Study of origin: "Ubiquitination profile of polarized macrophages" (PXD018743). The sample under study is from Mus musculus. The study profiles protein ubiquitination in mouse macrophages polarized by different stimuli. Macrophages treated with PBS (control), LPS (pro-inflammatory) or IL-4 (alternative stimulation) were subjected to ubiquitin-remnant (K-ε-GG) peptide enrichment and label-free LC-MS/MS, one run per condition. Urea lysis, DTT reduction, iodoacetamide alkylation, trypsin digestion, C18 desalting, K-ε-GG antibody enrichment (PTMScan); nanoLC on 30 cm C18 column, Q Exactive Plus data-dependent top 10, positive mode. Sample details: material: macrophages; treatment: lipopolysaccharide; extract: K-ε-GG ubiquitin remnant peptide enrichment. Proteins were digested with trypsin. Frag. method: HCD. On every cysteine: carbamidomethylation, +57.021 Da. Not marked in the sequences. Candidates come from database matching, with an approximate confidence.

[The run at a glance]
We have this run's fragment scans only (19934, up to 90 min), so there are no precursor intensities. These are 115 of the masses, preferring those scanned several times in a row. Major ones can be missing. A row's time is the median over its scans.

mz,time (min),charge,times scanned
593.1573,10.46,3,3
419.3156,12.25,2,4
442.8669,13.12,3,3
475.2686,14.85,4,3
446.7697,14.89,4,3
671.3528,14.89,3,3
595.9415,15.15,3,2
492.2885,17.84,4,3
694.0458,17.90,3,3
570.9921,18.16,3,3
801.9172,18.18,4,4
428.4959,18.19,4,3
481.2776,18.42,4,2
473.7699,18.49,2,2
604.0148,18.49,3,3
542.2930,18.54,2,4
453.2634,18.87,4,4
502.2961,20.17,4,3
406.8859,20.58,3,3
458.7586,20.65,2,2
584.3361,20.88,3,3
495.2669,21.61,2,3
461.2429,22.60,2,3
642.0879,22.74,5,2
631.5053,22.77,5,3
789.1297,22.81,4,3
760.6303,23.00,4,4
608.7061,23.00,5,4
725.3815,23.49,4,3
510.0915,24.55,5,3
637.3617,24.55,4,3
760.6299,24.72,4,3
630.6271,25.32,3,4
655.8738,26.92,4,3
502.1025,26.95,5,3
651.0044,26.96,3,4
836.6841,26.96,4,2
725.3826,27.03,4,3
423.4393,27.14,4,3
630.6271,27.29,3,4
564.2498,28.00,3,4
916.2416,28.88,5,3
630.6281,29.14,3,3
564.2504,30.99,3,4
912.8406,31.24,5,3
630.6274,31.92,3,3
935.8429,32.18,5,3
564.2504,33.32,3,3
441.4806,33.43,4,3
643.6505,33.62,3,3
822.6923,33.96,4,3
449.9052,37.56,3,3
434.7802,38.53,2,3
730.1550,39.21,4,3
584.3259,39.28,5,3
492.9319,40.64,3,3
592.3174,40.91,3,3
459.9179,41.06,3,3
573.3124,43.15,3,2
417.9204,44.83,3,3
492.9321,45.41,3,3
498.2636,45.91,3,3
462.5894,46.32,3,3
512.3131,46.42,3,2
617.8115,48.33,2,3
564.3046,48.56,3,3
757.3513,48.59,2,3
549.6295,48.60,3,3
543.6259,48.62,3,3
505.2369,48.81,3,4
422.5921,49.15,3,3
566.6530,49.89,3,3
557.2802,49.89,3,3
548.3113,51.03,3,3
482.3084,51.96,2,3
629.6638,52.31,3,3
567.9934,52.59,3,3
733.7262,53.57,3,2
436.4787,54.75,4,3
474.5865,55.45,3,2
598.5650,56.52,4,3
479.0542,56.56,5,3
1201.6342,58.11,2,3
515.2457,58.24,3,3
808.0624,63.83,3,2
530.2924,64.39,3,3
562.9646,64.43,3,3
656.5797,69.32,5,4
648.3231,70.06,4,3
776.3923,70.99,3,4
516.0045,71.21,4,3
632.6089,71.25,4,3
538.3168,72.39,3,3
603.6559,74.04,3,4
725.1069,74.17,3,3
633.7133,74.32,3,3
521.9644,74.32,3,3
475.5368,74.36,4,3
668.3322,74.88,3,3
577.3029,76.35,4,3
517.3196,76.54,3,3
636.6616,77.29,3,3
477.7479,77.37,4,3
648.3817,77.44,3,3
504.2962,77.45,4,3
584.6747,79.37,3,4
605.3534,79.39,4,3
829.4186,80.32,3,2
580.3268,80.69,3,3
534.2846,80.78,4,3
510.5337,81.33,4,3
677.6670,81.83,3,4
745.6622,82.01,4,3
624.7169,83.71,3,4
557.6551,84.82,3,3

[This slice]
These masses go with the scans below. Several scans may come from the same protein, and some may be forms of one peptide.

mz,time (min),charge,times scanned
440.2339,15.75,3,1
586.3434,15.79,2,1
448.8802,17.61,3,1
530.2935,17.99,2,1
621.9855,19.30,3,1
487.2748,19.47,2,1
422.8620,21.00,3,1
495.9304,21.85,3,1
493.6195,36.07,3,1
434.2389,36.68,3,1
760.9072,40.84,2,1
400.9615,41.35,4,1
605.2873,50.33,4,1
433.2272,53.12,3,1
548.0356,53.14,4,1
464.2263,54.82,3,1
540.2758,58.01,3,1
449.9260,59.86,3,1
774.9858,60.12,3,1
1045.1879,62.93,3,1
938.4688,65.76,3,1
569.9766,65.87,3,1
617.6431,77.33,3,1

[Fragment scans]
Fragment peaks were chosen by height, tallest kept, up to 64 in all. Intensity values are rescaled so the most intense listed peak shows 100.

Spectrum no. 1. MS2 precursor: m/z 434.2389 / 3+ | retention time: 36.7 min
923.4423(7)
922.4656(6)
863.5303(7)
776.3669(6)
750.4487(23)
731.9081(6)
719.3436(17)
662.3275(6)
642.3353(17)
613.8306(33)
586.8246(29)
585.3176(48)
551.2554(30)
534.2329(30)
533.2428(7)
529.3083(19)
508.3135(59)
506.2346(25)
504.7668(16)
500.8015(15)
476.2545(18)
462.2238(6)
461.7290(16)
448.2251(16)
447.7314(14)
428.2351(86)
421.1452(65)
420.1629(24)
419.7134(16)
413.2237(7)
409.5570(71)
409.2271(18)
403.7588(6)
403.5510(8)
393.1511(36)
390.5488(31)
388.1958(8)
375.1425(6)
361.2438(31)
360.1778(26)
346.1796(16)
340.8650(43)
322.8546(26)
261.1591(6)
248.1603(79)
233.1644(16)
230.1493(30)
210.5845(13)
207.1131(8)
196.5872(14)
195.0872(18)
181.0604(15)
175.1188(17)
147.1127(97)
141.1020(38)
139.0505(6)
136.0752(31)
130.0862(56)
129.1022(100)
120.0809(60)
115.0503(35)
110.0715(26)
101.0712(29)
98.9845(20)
Ion assignments: 101.0712: a1; 110.0715: H immonium; 120.0809: F immonium; 129.1022: y1-18; 130.0862: y1-17; 147.1127: y1; 195.0872: int(GH); 210.5845: b4-18^2+; 230.1493: y2-18; 233.1644: int(FL-28); 248.1603: y2; 261.1591: int(FL); 361.2438: y3; 388.1958: b6-18^2+; 420.1629: b4-18; 421.1452: b4-17; 428.2351: precursor-18^3+; 461.7290: b7-18^2+; 462.2238: b7-17^2+; 500.8015: y7^2+; 508.3135: y4; 529.3083: y8^2+; 533.2428: b5-18; 534.2329: b5-17; 551.2554: b5; 586.8246: y9^2+; 750.4487: y5; 776.3669: b6-17; 863.5303: y6; 923.4423: b7-17
Putative peptide: QDGHIK[GG]FLTK - near certain, 99%
Protein: Signal peptidase complex catalytic subunit SEC11A (Sec11a, Q9R0P6)

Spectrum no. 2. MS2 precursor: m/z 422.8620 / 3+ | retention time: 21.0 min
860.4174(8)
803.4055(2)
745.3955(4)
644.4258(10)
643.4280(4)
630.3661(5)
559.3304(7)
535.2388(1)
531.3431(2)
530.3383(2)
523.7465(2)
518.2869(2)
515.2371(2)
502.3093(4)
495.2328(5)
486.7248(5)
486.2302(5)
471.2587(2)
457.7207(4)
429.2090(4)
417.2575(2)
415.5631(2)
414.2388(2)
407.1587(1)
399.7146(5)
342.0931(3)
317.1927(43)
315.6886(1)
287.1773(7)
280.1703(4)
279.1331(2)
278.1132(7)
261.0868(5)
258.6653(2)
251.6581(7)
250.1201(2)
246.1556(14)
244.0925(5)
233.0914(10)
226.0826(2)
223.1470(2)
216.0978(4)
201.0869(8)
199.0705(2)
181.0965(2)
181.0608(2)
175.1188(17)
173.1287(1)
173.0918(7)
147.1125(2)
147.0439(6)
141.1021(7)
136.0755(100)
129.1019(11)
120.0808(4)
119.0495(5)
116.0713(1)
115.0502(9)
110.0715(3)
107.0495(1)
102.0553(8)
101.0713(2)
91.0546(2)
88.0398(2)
Ion assignments: 88.0398: D immonium; 102.0553: E immonium; 136.0755: Y immonium; 175.1188: y1; 216.0978: int(NE-28); 226.0826: int(NE-18); 244.0925: int(NE); 246.1556: y2; 250.1201: a2; 261.0868: b2-17; 278.1132: b2; 280.1703: y4^2+; 315.6886: y5^2+; 317.1927: y3; 407.1587: b3; 429.2090: int(DAK[GG]); 486.2302: y8-18^2+; 486.7248: y8-17^2+; 495.2328: y8^2+; 559.3304: y4; 630.3661: y5; 745.3955: y6; 860.4174: y7
Putative peptide: YNEDDAK[GG]AAR - near certain, 99%
Protein: E3 ubiquitin-protein ligase ARIH1 (Arih1, Q9Z1K5)

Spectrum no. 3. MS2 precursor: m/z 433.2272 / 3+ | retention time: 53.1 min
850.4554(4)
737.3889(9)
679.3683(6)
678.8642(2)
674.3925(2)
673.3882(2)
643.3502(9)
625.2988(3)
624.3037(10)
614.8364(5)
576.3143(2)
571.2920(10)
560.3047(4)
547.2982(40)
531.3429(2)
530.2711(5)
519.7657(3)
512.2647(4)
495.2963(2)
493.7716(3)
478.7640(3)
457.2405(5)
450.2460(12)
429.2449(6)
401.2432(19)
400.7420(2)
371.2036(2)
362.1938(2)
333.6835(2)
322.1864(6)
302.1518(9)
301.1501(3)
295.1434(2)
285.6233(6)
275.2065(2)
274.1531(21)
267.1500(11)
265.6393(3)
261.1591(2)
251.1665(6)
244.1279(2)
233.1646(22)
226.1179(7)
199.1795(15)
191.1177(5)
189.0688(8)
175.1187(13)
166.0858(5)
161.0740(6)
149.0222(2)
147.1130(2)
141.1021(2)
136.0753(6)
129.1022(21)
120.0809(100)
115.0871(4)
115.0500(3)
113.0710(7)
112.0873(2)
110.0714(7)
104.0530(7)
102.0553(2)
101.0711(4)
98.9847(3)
Ion assignments: 101.0711: Q immonium; 112.0873: R-17 immonium; 120.0809: F immonium; 175.1187: y1; 226.1179: int(PQ); 265.6393: y4-17^2+; 267.1500: a2; 274.1531: y4^2+; 295.1434: b2; 322.1864: y2; 450.2460: y3; 457.2405: int(K[GG]DV); 530.2711: y4-17; 547.2982: y4
Putative peptide: FFK[GG]DVPQFR - near certain, 99%
Protein: Diacylglycerol kinase alpha (Dgka, O88673)

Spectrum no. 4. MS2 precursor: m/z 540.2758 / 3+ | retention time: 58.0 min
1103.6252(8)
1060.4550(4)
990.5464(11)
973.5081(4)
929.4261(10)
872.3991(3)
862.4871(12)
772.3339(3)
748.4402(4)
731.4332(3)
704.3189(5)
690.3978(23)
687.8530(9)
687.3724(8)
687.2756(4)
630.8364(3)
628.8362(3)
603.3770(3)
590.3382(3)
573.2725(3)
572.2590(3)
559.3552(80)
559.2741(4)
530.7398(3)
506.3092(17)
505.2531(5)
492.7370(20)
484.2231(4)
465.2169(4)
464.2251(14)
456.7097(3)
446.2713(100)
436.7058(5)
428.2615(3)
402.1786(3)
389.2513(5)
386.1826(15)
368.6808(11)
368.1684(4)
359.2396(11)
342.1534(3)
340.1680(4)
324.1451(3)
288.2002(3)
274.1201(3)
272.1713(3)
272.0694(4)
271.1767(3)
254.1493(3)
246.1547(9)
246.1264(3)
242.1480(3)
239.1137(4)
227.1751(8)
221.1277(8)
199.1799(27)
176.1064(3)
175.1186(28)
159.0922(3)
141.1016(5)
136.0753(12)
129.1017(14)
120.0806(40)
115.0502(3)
Ion assignments: -
Putative peptide: no peptide assigned

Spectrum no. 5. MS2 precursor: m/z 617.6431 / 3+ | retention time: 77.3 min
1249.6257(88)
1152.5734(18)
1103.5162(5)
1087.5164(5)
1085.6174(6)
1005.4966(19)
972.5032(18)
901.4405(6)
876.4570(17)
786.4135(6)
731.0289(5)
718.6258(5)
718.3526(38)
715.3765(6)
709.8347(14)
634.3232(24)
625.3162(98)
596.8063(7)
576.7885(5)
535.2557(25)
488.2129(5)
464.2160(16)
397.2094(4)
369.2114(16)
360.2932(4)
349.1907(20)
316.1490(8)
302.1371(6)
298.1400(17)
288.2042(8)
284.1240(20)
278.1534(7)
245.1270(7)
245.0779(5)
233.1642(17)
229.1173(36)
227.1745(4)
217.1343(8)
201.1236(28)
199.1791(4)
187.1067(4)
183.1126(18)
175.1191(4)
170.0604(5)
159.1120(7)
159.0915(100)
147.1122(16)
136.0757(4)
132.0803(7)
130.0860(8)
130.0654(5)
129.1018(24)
Ion assignments: -
Putative peptide: unassigned

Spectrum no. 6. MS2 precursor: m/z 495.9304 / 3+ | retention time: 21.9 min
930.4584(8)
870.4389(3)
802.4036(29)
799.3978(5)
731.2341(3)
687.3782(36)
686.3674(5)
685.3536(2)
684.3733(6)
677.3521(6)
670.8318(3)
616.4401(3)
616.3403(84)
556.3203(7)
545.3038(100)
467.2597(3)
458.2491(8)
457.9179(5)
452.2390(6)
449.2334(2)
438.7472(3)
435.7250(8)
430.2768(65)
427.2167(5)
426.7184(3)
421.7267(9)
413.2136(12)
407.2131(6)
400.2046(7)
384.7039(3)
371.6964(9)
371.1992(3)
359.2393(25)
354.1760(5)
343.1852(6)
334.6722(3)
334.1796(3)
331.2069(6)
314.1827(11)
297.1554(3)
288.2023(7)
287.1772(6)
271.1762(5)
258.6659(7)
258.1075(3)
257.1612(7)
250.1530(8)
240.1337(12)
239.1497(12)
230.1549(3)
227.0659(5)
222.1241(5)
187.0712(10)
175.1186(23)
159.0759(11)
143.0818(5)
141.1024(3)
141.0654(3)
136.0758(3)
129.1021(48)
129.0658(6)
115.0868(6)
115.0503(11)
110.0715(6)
Ion assignments: 115.0868: int(AA-28); 143.0818: int(AA); 159.0759: int(DA-28); 175.1186: y1; 187.0712: int(DA); 239.1497: b2-18; 240.1337: b2-17; 257.1612: b2; 258.1075: int(DAA); 271.1762: y2-17; 288.2023: y2; 297.1554: b3-17; 314.1827: b3; 334.1796: b5-17^2+; 359.2393: y3; 400.2046: b6^2+; 426.7184: b7-18^2+; 427.2167: b7-17^2+; 430.2768: y4; 435.7250: b7^2+; 545.3038: y5; 556.3203: b4; 616.3403: y6; 670.8318: y12-17^2+; 684.3733: b5; 687.3782: y7; 799.3978: b6; 802.4036: y8; 870.4389: b7; 930.4584: y9
Putative peptide: KQGK[GG]QDAADAALR - near certain, 99%
Protein: Double-stranded RNA-specific adenosine deaminase (Adar, Q99MU3)

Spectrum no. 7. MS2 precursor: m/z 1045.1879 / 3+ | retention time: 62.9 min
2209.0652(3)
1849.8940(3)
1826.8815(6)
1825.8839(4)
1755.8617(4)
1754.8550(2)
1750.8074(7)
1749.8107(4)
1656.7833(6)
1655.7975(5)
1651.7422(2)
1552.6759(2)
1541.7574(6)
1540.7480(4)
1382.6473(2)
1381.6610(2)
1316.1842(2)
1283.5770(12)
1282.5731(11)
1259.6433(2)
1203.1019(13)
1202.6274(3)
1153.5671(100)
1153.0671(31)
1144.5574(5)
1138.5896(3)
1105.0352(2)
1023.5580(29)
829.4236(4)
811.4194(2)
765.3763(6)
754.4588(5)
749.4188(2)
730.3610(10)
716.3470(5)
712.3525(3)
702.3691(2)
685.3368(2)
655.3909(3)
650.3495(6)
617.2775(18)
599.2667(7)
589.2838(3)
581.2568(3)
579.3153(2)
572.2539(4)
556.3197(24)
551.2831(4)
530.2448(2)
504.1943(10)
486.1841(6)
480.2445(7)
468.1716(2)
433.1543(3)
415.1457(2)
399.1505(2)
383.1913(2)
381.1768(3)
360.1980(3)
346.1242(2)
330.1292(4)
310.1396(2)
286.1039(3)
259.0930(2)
Ion assignments: 259.0930: int(EE); 286.1039: b3-18; 310.1396: int(PPD); 330.1292: int(EEA); 346.1242: int(SEE); 360.1980: y3; 381.1768: int(PPDA); 383.1913: int(PDAV); 415.1457: b4-18; 433.1543: b4; 480.2445: int(PPDAV); 486.1841: b5-18; 504.1943: b5; 551.2831: int(PPDAVA); 556.3197: y5; 589.2838: a6; 599.2667: b6-18; 617.2775: b6; 655.3909: y6; 702.3691: a7; 712.3525: b7-18; 730.3610: b7; 754.4588: y7; 811.4194: b8-18; 829.4236: b8; 1023.5580: y10; 1138.5896: y11; 1144.5574: y21-17^2+; 1153.0671: y21^2+; 1540.7480: y13; 1541.7574: y13 isotope; 1655.7975: y14; 1754.8550: y15; 1755.8617: y15 isotope; 1825.8839: y16; 1826.8815: y16 isotope
Putative peptide: SSEEALIVPPDAVAVDCK[GG]DPGDVVPVGQR - near certain, 99%
Protein: Integral membrane protein 2B (Itm2b, O89051)

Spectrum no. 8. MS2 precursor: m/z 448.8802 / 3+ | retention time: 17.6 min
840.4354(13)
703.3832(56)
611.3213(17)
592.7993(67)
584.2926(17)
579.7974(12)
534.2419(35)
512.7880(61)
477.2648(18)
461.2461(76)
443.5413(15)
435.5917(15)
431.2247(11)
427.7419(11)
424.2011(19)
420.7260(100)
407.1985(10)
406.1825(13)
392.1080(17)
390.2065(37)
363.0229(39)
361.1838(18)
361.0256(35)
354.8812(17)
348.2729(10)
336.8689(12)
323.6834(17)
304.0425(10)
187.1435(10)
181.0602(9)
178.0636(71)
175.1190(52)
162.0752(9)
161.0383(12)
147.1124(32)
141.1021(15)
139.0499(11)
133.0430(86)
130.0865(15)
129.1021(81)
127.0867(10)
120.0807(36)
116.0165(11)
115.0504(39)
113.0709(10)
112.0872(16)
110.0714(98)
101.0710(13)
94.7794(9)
Ion assignments: 101.0710: Q immonium; 110.0714: H immonium; 112.0872: R-17 immonium; 133.0430: a1; 175.1190: y1; 390.2065: y3; 392.1080: b3; 420.7260: y6^2+; 461.2461: y4; 477.2648: y7^2+; 512.7880: y8^2+; 584.2926: y9-17^2+; 592.7993: y9^2+; 703.3832: y5; 840.4354: y6
Putative peptide: CCALHK[GG]ASQR - near certain, 99%
Protein: Importin-4 (Ipo4, Q8VI75)

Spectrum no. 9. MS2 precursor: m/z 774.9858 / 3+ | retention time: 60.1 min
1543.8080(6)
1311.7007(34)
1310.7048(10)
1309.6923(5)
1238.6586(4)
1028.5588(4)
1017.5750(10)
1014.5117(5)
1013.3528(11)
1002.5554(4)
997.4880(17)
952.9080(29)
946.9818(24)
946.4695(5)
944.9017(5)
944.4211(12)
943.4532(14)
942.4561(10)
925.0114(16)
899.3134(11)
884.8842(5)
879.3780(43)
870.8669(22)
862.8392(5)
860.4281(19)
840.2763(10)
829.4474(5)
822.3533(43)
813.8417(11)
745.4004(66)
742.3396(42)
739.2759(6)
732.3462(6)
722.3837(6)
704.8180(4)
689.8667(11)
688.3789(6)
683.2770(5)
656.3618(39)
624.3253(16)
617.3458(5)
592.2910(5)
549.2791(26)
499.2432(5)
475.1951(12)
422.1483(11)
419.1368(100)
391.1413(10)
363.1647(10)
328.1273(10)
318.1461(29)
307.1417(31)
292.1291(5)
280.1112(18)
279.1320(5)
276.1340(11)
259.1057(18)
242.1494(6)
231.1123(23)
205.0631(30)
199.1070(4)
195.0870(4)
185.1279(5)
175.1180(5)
Ion assignments: 231.1123: a2; 259.1057: b2; 307.1417: y2; 391.1413: a3; 419.1368: b3; 422.1483: int(CFN); 499.2432: y7^2+; 549.2791: y3; 592.2910: y8^2+; 704.8180: y10-18^2+; 742.3396: y11^2+; 745.4004: y5; 813.8417: y12-17^2+; 822.3533: y12^2+; 840.2763: b6; 860.4281: y6; 870.8669: y13-17^2+; 879.3780: y13^2+; 952.9080: y14^2+; 997.4880: y7
Putative peptide: [Gln->pyro-Glu]-QFCFNCGENWHDPVK[GG]CK - very likely, 90% / [Gln->pyro-Glu]-QFCFNCGENWHDPVKCK[GG] - long shot, 10%
Protein: E3 ubiquitin-protein ligase ARIH1 (Arih1, Q9Z1K5)

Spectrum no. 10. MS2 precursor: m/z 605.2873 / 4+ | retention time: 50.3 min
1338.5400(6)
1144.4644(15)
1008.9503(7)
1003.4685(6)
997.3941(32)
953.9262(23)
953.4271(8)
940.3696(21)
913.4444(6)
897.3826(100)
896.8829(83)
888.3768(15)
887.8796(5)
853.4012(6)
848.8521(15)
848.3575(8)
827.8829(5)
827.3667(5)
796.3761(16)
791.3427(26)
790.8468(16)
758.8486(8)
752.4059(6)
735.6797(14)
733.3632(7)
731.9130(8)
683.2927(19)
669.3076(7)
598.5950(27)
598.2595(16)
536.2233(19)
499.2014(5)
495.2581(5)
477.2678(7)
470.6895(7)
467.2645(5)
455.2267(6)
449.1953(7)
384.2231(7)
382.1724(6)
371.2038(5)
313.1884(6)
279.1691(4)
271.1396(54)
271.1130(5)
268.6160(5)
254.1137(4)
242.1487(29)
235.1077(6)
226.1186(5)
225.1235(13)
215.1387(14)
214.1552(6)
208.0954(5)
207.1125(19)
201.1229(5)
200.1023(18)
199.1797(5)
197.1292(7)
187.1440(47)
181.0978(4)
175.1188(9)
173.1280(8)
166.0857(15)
Ion assignments: -
Putative peptide: unknown

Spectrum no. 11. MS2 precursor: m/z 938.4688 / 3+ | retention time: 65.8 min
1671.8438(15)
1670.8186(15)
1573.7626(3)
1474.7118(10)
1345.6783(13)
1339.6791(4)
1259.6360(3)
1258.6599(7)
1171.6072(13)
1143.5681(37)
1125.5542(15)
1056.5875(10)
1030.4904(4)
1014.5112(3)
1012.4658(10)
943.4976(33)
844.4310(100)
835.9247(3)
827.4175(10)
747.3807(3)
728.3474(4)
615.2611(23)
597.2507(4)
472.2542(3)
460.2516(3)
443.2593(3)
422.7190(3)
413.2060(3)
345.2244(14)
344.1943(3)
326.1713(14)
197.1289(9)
Ion assignments: 197.1289: int(PV); 326.1713: int(PVE); 344.1943: b2; 345.2244: y3; 413.2060: int(PVES); 422.7190: y7^2+; 443.2593: b3; 460.2516: y4; 472.2542: y8^2+; 615.2611: int(PVESSD); 747.3807: y6; 827.4175: y7-17; 835.9247: y15^2+; 844.4310: y7; 943.4976: y8; 1012.4658: b9-18; 1030.4904: b9; 1056.5875: y9; 1125.5542: b10-18; 1143.5681: b10; 1171.6072: y10; 1258.6599: y11; 1339.6791: b12; 1345.6783: y12; 1474.7118: y13; 1573.7626: y14; 1670.8186: y15
Putative peptide: TK[GG]VENGEGTIPVESSDIVPTWDGIR - near certain, 99%
Protein: Double-stranded RNA-specific adenosine deaminase (Adar, Q99MU3)

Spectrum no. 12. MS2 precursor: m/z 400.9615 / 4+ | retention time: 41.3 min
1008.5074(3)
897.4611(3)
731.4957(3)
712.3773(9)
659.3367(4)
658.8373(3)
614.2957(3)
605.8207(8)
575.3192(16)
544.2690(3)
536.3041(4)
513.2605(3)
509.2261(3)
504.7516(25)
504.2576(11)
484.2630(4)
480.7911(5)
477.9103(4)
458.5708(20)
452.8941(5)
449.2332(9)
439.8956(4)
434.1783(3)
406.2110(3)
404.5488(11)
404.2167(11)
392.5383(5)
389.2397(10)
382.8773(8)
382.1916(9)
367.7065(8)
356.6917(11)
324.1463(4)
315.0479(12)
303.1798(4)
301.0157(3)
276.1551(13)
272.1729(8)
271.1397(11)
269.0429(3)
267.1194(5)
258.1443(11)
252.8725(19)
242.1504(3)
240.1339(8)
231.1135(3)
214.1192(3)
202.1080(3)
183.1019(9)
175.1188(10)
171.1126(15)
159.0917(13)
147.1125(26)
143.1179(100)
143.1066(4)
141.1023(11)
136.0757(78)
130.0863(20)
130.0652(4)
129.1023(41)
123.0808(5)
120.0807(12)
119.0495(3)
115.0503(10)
Ion assignments: 129.1023: y1-18; 130.0863: y1-17; 136.0757: Y immonium; 143.1179: a2; 147.1125: y1; 159.0917: W immonium; 171.1126: b2; 258.1443: y2-18; 276.1551: y2; 324.1463: int(HW); 356.6917: y5^2+; 389.2397: y3; 406.2110: int(YK[GG]); 449.2332: y7^2+; 504.2576: y8-18^2+; 504.7516: b8-18^2+; 509.2261: int(GQHW); 513.2605: y8^2+; 575.3192: y4; 712.3773: y5; 897.4611: y7; 1008.5074: b8-18
Putative peptide: GLYK[GG]QGQHWLEK - near certain, 99%
Protein: Signal peptidase complex catalytic subunit SEC11A (Sec11a, Q9R0P6)

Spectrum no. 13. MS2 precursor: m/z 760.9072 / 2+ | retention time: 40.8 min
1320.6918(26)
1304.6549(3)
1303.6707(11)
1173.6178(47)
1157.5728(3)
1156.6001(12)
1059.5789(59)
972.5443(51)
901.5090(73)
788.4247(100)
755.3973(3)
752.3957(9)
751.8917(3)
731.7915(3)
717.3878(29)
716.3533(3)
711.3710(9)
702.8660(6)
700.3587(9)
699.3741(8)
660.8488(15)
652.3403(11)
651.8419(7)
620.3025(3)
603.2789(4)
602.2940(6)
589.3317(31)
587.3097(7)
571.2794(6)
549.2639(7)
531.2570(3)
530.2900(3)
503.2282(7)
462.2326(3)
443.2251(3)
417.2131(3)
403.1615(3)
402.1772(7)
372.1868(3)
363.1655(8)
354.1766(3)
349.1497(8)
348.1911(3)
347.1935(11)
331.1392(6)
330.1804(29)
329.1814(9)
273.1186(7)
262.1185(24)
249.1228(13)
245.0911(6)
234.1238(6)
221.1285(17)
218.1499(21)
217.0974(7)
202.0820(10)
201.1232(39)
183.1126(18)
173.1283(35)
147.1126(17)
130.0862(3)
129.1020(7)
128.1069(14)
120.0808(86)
Ion assignments: 120.0808: F immonium; 129.1020: y1-18; 130.0862: y1-17; 147.1126: y1; 173.1283: a2; 183.1126: b2-18; 201.1232: b2; 202.0820: int(NS); 218.1499: y2; 221.1285: int(TF-28); 234.1238: int(FN-28); 249.1228: int(TF); 262.1185: int(FN); 273.1186: int(NSA); 329.1814: y3-18; 330.1804: b3-18; 331.1392: int(FNS-18); 347.1935: y3; 348.1911: b3; 349.1497: int(FNS); 354.1766: int(K[GG]E-18); 363.1655: int(TFN); 372.1868: int(K[GG]E); 443.2251: int(K[GG]EA); 462.2326: b4; 530.2900: y9^2+; 531.2570: b5-18; 549.2639: b5; 571.2794: int(AQK[GG]E); 587.3097: y10^2+; 589.3317: y4; 602.2940: b6-18; 603.2789: b6-17; 620.3025: b6; 651.8419: y11-18^2+; 652.3403: b11^2+; 660.8488: y11^2+; 699.3741: y5-18; 700.3587: y5-17; 702.8660: y12-17^2+; 711.3710: y12^2+; 716.3533: b7-17; 717.3878: y5; 752.3957: precursor-17^2+; 788.4247: y6; 901.5090: y7; 972.5443: y8; 1059.5789: y9; 1156.6001: b10-18; 1173.6178: y10; 1303.6707: b11; 1320.6918: y11
Putative peptide: VTFNSALAQK[GG]EAK - near certain, 99%
Protein: Integral membrane protein 2B (Itm2b, O89051)

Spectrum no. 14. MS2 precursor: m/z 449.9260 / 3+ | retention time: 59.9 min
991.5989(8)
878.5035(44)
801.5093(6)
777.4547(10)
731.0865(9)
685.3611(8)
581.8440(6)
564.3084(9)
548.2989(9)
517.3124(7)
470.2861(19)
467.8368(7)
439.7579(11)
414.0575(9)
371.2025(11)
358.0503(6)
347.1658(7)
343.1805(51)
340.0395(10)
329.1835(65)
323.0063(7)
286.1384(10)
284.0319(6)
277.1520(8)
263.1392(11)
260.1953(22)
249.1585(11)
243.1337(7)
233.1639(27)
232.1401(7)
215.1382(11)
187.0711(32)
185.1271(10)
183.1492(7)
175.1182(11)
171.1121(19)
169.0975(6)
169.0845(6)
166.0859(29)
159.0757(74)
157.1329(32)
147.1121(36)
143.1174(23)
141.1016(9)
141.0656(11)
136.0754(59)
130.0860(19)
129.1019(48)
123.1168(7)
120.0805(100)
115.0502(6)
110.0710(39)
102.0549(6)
Ion assignments: 120.0805: F immonium; 129.1019: y1-18; 130.0860: y1-17; 147.1121: y1; 159.0757: a2; 187.0711: b2; 260.1953: y2; 286.1384: b3; 439.7579: y6^2+; 517.3124: y4-18; 777.4547: y5; 878.5035: y6; 991.5989: y7
Putative peptide: DAVAITK[GG]QFLK - near certain, 99%
Protein: Vacuolar protein sorting-associated protein 45 (Vps45, P97390)

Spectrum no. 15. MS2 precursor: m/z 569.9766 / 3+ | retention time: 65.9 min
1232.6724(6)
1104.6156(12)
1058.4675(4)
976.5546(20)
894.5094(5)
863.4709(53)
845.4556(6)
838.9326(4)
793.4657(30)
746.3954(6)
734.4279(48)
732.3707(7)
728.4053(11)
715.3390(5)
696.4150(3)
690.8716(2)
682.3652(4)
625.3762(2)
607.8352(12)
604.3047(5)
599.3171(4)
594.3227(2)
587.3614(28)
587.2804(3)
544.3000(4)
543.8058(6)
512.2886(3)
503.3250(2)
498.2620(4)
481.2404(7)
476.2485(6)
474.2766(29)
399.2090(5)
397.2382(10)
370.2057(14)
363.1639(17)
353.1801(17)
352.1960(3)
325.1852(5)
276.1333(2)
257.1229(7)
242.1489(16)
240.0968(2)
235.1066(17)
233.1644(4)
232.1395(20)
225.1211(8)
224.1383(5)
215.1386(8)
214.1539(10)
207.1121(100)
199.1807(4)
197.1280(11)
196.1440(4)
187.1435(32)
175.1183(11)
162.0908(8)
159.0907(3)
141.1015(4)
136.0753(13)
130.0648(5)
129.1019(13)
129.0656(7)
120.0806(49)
Ion assignments: 120.0806: F immonium; 175.1183: y1; 207.1121: a2; 214.1539: int(QL-28); 232.1395: y2; 235.1066: b2; 242.1489: int(QL); 257.1229: int(QQ); 276.1333: int(FQ); 363.1639: b3; 370.2057: int(QLQ); 474.2766: y3; 476.2485: b4; 498.2620: int(QLQQ); 543.8058: y8-18^2+; 544.3000: y8-17^2+; 587.2804: b5-17; 587.3614: y4; 604.3047: b5; 607.8352: y9-18^2+; 715.3390: b6-17; 728.4053: y11-18^2+; 732.3707: b6; 734.4279: y5; 845.4556: b7; 863.4709: y6; 976.5546: y7; 1104.6156: y8; 1232.6724: y9
Putative peptide: SFQLQQIEFLK[GG]GR - near certain, 99%
Protein: Double-stranded RNA-specific adenosine deaminase (Adar, Q99MU3)

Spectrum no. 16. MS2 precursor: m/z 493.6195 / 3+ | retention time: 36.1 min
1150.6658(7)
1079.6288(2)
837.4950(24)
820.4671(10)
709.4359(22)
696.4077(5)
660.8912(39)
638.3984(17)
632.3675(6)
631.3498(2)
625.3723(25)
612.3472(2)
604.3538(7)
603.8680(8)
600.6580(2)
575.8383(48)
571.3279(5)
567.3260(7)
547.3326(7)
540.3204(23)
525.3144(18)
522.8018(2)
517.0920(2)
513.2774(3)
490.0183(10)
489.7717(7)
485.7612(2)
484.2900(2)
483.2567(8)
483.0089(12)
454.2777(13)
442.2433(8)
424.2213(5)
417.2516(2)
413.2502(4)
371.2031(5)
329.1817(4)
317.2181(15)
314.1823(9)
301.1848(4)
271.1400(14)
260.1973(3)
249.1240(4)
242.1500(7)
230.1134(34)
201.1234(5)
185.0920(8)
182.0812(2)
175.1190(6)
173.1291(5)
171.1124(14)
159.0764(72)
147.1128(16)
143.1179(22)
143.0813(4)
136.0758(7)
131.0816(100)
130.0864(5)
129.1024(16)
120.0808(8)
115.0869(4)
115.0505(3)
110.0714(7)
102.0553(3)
Ion assignments: 110.0714: H immonium; 115.0869: int(AA-28); 129.1024: y1-18; 130.0864: y1-17; 131.0816: a2; 143.0813: int(AA); 143.1179: int(AV-28); 147.1128: y1; 159.0764: b2; 171.1124: int(AV); 230.1134: b3; 242.1500: int(AAV); 260.1973: y2; 301.1848: a4; 314.1823: int(AK[GG]); 317.2181: y3; 329.1817: b4; 371.2031: int(K[GG]Q); 413.2502: int(VAK[GG]); 417.2516: y11^3+; 442.2433: int(AK[GG]Q); 454.2777: y4; 484.2900: int(AVAK[GG]); 513.2774: int(AK[GG]QA); 525.3144: y5; 540.3204: y9^2+; 567.3260: y10-17^2+; 575.8383: y10^2+; 625.3723: y11^2+; 638.3984: y6; 660.8912: y12^2+; 696.4077: y13^2+; 709.4359: y7; 820.4671: y8-17; 837.4950: y8; 1079.6288: y9; 1150.6658: y10
Putative peptide: SAAVAK[GG]QALAHGLK - near certain, 99%
Protein: Aconitate hydratase, mitochondrial (Aco2, Q99KI0)

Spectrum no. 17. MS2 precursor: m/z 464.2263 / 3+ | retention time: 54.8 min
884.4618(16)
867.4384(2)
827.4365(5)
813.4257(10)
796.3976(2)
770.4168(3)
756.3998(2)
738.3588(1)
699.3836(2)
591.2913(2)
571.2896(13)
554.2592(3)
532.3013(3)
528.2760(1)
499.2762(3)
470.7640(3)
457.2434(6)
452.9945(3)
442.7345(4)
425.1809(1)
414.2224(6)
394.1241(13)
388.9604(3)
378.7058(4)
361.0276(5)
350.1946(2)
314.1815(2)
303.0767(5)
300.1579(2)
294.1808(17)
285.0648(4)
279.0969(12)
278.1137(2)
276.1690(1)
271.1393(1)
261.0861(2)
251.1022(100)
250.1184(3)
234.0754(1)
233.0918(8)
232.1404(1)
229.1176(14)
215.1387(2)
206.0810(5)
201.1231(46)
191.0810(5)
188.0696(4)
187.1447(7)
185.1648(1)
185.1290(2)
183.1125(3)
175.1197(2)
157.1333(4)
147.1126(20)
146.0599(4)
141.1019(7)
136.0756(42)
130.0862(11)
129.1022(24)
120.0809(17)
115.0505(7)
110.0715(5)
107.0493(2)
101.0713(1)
Ion assignments: 120.0809: F immonium; 129.1022: y1-18; 130.0862: y1-17; 136.0756: Y immonium; 147.1126: y1; 157.1333: int(LA-28); 185.1290: int(LA); 201.1231: int(DL-28); 229.1176: int(DL); 250.1184: int(NY-28); 251.1022: a2; 261.0861: b2-18; 276.1690: y2-18; 278.1137: int(NY); 279.0969: b2; 294.1808: y2; 314.1815: int(AK[GG]); 394.1241: b3; 425.1809: int(NYF); 442.7345: y6^2+; 457.2434: y3; 499.2762: y7^2+; 554.2592: y4-17; 571.2896: y4; 591.2913: int(AK[GG]NY); 796.3976: y5-17; 813.4257: y5; 867.4384: y6-17; 884.4618: y6
Putative peptide: DYDLAK[GG]NYFK - near certain, 99%
Protein: Double-stranded RNA-specific adenosine deaminase (Adar, Q99MU3)

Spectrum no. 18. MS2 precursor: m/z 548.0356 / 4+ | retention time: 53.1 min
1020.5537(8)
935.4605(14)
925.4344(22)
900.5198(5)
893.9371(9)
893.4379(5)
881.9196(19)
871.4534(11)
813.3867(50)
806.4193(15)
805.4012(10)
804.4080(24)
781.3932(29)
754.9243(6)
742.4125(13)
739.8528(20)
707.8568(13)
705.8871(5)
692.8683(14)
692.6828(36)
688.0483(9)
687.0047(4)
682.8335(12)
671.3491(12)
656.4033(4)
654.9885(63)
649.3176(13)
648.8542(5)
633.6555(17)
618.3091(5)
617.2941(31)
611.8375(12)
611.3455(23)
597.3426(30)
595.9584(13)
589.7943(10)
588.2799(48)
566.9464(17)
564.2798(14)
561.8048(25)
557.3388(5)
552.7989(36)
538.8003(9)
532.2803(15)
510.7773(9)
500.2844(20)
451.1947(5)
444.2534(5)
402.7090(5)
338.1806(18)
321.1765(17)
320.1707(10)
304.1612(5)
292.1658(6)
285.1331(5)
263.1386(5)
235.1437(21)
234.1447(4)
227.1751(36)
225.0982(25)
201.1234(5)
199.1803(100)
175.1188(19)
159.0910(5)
Ion assignments: 159.0910: W immonium; 175.1188: y1; 199.1803: a2; 201.1234: int(LS); 225.0982: int(SH); 227.1751: b2; 285.1331: int(HF); 304.1612: y2; 320.1707: int(LSH-18); 338.1806: int(LSH); 451.1947: y3; 500.2844: y4-64; 532.2803: y7^2+; 564.2798: y4; 588.2799: y12^3+; 589.7943: y8^2+; 617.2941: y13^3+; 654.9885: y14^3+; 682.8335: y9^2+; 692.6828: y15^3+; 707.8568: y10-64^2+; 739.8528: y10^2+; 781.3932: y11-64^2+; 806.4193: y5; 813.3867: y11^2+; 881.9196: y12^2+; 893.4379: y13-64^2+; 893.9371: y13-64^2+ isotope; 925.4344: y13^2+; 935.4605: y6
Putative peptide: ILLSHFNWDKEK[GG]LM[Oxidation]ER - near certain, 99%
Protein: E3 ubiquitin-protein ligase ARIH1 (Arih1, Q9Z1K5)

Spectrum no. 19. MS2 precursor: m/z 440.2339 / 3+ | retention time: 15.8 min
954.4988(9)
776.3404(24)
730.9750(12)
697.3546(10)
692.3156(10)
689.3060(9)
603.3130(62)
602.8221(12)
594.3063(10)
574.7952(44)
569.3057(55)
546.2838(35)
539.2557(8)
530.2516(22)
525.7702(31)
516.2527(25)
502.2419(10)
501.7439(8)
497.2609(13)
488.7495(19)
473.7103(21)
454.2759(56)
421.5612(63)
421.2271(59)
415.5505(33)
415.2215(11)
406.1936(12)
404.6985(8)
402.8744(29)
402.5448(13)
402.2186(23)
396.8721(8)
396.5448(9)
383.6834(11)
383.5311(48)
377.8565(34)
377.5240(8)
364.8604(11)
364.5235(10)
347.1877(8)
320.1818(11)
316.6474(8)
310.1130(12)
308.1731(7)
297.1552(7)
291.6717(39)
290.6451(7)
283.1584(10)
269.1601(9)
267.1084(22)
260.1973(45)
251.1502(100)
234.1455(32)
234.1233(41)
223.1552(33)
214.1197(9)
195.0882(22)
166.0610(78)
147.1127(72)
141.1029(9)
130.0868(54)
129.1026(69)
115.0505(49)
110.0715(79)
Ion assignments: 110.0715: H immonium; 129.1026: y1-18; 130.0868: y1-17; 147.1127: y1; 223.1552: a2; 251.1502: b2; 260.1973: y2; 308.1731: int(GHI); 310.1130: int(DGH); 454.2759: y4; 525.7702: y8-18^2+; 530.2516: b8^2+; 569.3057: y5; 594.3063: y9-18^2+; 603.3130: y9^2+; 697.3546: y6
Putative peptide: IHEK[GG]QDGHIK - near certain, 99%
Protein: Signal peptidase complex catalytic subunit SEC11A (Sec11a, Q9R0P6)

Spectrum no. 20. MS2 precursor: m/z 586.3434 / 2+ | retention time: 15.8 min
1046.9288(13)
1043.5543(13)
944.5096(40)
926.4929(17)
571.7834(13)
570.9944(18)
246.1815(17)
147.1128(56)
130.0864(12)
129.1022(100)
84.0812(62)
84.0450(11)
Ion assignments: 84.0450: Q-17 immonium; 84.0812: K-17 immonium; 129.1022: y1-18; 130.0864: y1-17; 147.1128: y1; 246.1815: y2; 926.4929: b8; 944.5096: y8
Putative peptide: KVAK[GG]QDAAVK - very likely, 90%
Protein: Double-stranded RNA-specific adenosine deaminase (Adar, Q99MU3)

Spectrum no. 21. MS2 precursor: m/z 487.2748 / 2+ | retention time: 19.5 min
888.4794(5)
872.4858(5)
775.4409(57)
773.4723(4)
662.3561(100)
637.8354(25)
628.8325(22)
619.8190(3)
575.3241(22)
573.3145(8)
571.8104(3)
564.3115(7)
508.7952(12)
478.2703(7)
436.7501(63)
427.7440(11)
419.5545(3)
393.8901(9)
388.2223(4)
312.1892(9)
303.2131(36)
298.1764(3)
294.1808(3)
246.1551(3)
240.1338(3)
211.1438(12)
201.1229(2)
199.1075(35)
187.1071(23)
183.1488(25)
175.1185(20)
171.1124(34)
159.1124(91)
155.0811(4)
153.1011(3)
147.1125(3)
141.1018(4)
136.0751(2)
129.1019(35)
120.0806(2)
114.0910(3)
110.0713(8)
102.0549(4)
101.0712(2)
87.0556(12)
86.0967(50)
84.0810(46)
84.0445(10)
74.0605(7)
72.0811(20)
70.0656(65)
Ion assignments: 70.0656: P immonium; 74.0605: a1; 86.0967: L/I immonium; 171.1124: a2; 175.1185: y1; 183.1488: int(PL-28); 199.1075: b2; 201.1229: int(LS); 211.1438: int(PL); 246.1551: y2; 294.1808: b3-18; 298.1764: int(PLS); 312.1892: b3; 388.2223: y6^2+; 427.7440: y7-18^2+; 436.7501: y7^2+; 478.2703: precursor-18^2+; 575.3241: y4; 662.3561: y5; 775.4409: y6; 872.4858: y7
Putative peptide: TPLSSK[GG]AR - near certain, 99%
Protein: Transforming growth factor beta regulator 1 (Tbrg1, Q3UB74)

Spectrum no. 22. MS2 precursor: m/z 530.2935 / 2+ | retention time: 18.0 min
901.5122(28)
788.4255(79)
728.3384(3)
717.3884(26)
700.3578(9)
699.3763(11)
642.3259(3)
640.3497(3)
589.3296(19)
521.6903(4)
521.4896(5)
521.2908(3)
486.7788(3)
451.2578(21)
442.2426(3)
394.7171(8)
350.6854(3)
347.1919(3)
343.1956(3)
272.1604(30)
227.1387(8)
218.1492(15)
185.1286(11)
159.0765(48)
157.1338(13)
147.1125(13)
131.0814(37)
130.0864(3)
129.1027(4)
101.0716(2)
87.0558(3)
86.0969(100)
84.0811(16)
Compared with scan 13, the neutral mass is about 461.23 Da lighter. Shared peaks include that scan's y1, y2, y3, y4, y5, y6 and y7. Shifted by that mass: that scan's b6 to 159.0765 (b2 here).
Ion assignments: 84.0811: K-17 immonium; 86.0969: L/I immonium; 101.0716: Q immonium; 129.1027: y1-18; 130.0864: y1-17; 131.0814: a2; 147.1125: y1; 157.1338: int(AL-28); 159.0765: b2; 185.1286: int(AL); 218.1492: y2; 272.1604: b3; 343.1956: b4; 347.1919: y3; 350.6854: y5-17^2+; 394.7171: y6^2+; 442.2426: int(AQK[GG]); 451.2578: y7^2+; 486.7788: y8^2+; 521.2908: precursor-18^2+; 589.3296: y4; 699.3763: y5-18; 700.3578: y5-17; 717.3884: y5; 788.4255: y6; 901.5122: y7
Putative peptide: SALAQK[GG]EAK - near certain, 99%
Protein: Integral membrane protein 2B (Itm2b, O89051)

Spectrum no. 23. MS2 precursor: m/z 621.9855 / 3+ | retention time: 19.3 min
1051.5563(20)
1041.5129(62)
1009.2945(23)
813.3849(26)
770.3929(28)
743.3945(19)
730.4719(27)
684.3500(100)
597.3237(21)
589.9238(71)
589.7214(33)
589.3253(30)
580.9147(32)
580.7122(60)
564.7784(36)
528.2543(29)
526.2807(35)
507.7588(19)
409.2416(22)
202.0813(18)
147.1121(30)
Ion assignments: 526.2807: y8^2+; 528.2543: y4; 684.3500: b6; 770.3929: y5; 813.3849: b7; 1051.5563: y8
Putative peptide: RVENGQEPAIK[GG]HESR - very likely, 90%
Protein: Double-stranded RNA-specific adenosine deaminase (Adar, Q99MU3)

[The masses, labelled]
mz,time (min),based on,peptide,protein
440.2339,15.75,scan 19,IHEK[GG]QDGHIK,Sec11a
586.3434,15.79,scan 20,KVAK[GG]QDAAVK,Adar
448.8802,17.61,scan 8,CCALHK[GG]ASQR,Ipo4
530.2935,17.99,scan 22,SALAQK[GG]EAK,Itm2b
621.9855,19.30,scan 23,RVENGQEPAIK[GG]HESR,Adar
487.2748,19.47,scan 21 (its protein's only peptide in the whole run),TPLSSK[GG]AR,Tbrg1 (rests on one peptide)
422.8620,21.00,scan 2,YNEDDAK[GG]AAR,Arih1
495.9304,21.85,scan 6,KQGK[GG]QDAADAALR,Adar
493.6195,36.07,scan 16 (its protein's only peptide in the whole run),SAAVAK[GG]QALAHGLK,Aco2 (rests on one peptide)
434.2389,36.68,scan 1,QDGHIK[GG]FLTK,Sec11a
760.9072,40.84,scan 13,VTFNSALAQK[GG]EAK,Itm2b
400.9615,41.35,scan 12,GLYK[GG]QGQHWLEK,Sec11a
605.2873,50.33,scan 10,no label,-
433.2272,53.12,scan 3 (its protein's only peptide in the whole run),FFK[GG]DVPQFR,Dgka (rests on one peptide)
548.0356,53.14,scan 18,ILLSHFNWDKEK[GG]LM[Oxidation]ER,Arih1
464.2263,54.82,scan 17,DYDLAK[GG]NYFK,Adar
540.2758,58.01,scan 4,no label,-
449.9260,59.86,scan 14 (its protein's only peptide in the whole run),DAVAITK[GG]QFLK,Vps45 (rests on one peptide)
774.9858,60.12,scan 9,[Gln->pyro-Glu]-QFCFNCGENWHDPVK[GG]CK (site uncertain),Arih1
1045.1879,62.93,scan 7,SSEEALIVPPDAVAVDCK[GG]DPGDVVPVGQR,Itm2b
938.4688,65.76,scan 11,TK[GG]VENGEGTIPVESSDIVPTWDGIR,Adar
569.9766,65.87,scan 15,SFQLQQIEFLK[GG]GR,Adar
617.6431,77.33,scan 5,no label,-

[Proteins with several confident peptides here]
- Scans 1, 12 and 19: 3 peptides of Signal peptidase complex catalytic subunit SEC11A (Sec11a, Q9R0P6). These scans cover residues 101-114 and 124-135 of its 179 residues.
- Scans 2, 9 and 18: 3 peptides of E3 ubiquitin-protein ligase ARIH1 (Arih1, Q9Z1K5). These scans cover residues 131-146, 300-316 and 390-399 of its 555 residues.
- Scans 6, 11, 15, 17, 20 and 23: 6 peptides of Double-stranded RNA-specific adenosine deaminase (Adar, Q99MU3). These scans cover residues 43-55, 361-375, 508-517, 727-739, 951-975 and 1140-1149 of its 1178 residues.
- Scans 7, 13 and 22: 3 peptides of Integral membrane protein 2B (Itm2b, O89051). These scans cover residues 4-16 and 22-50 of its 266 residues.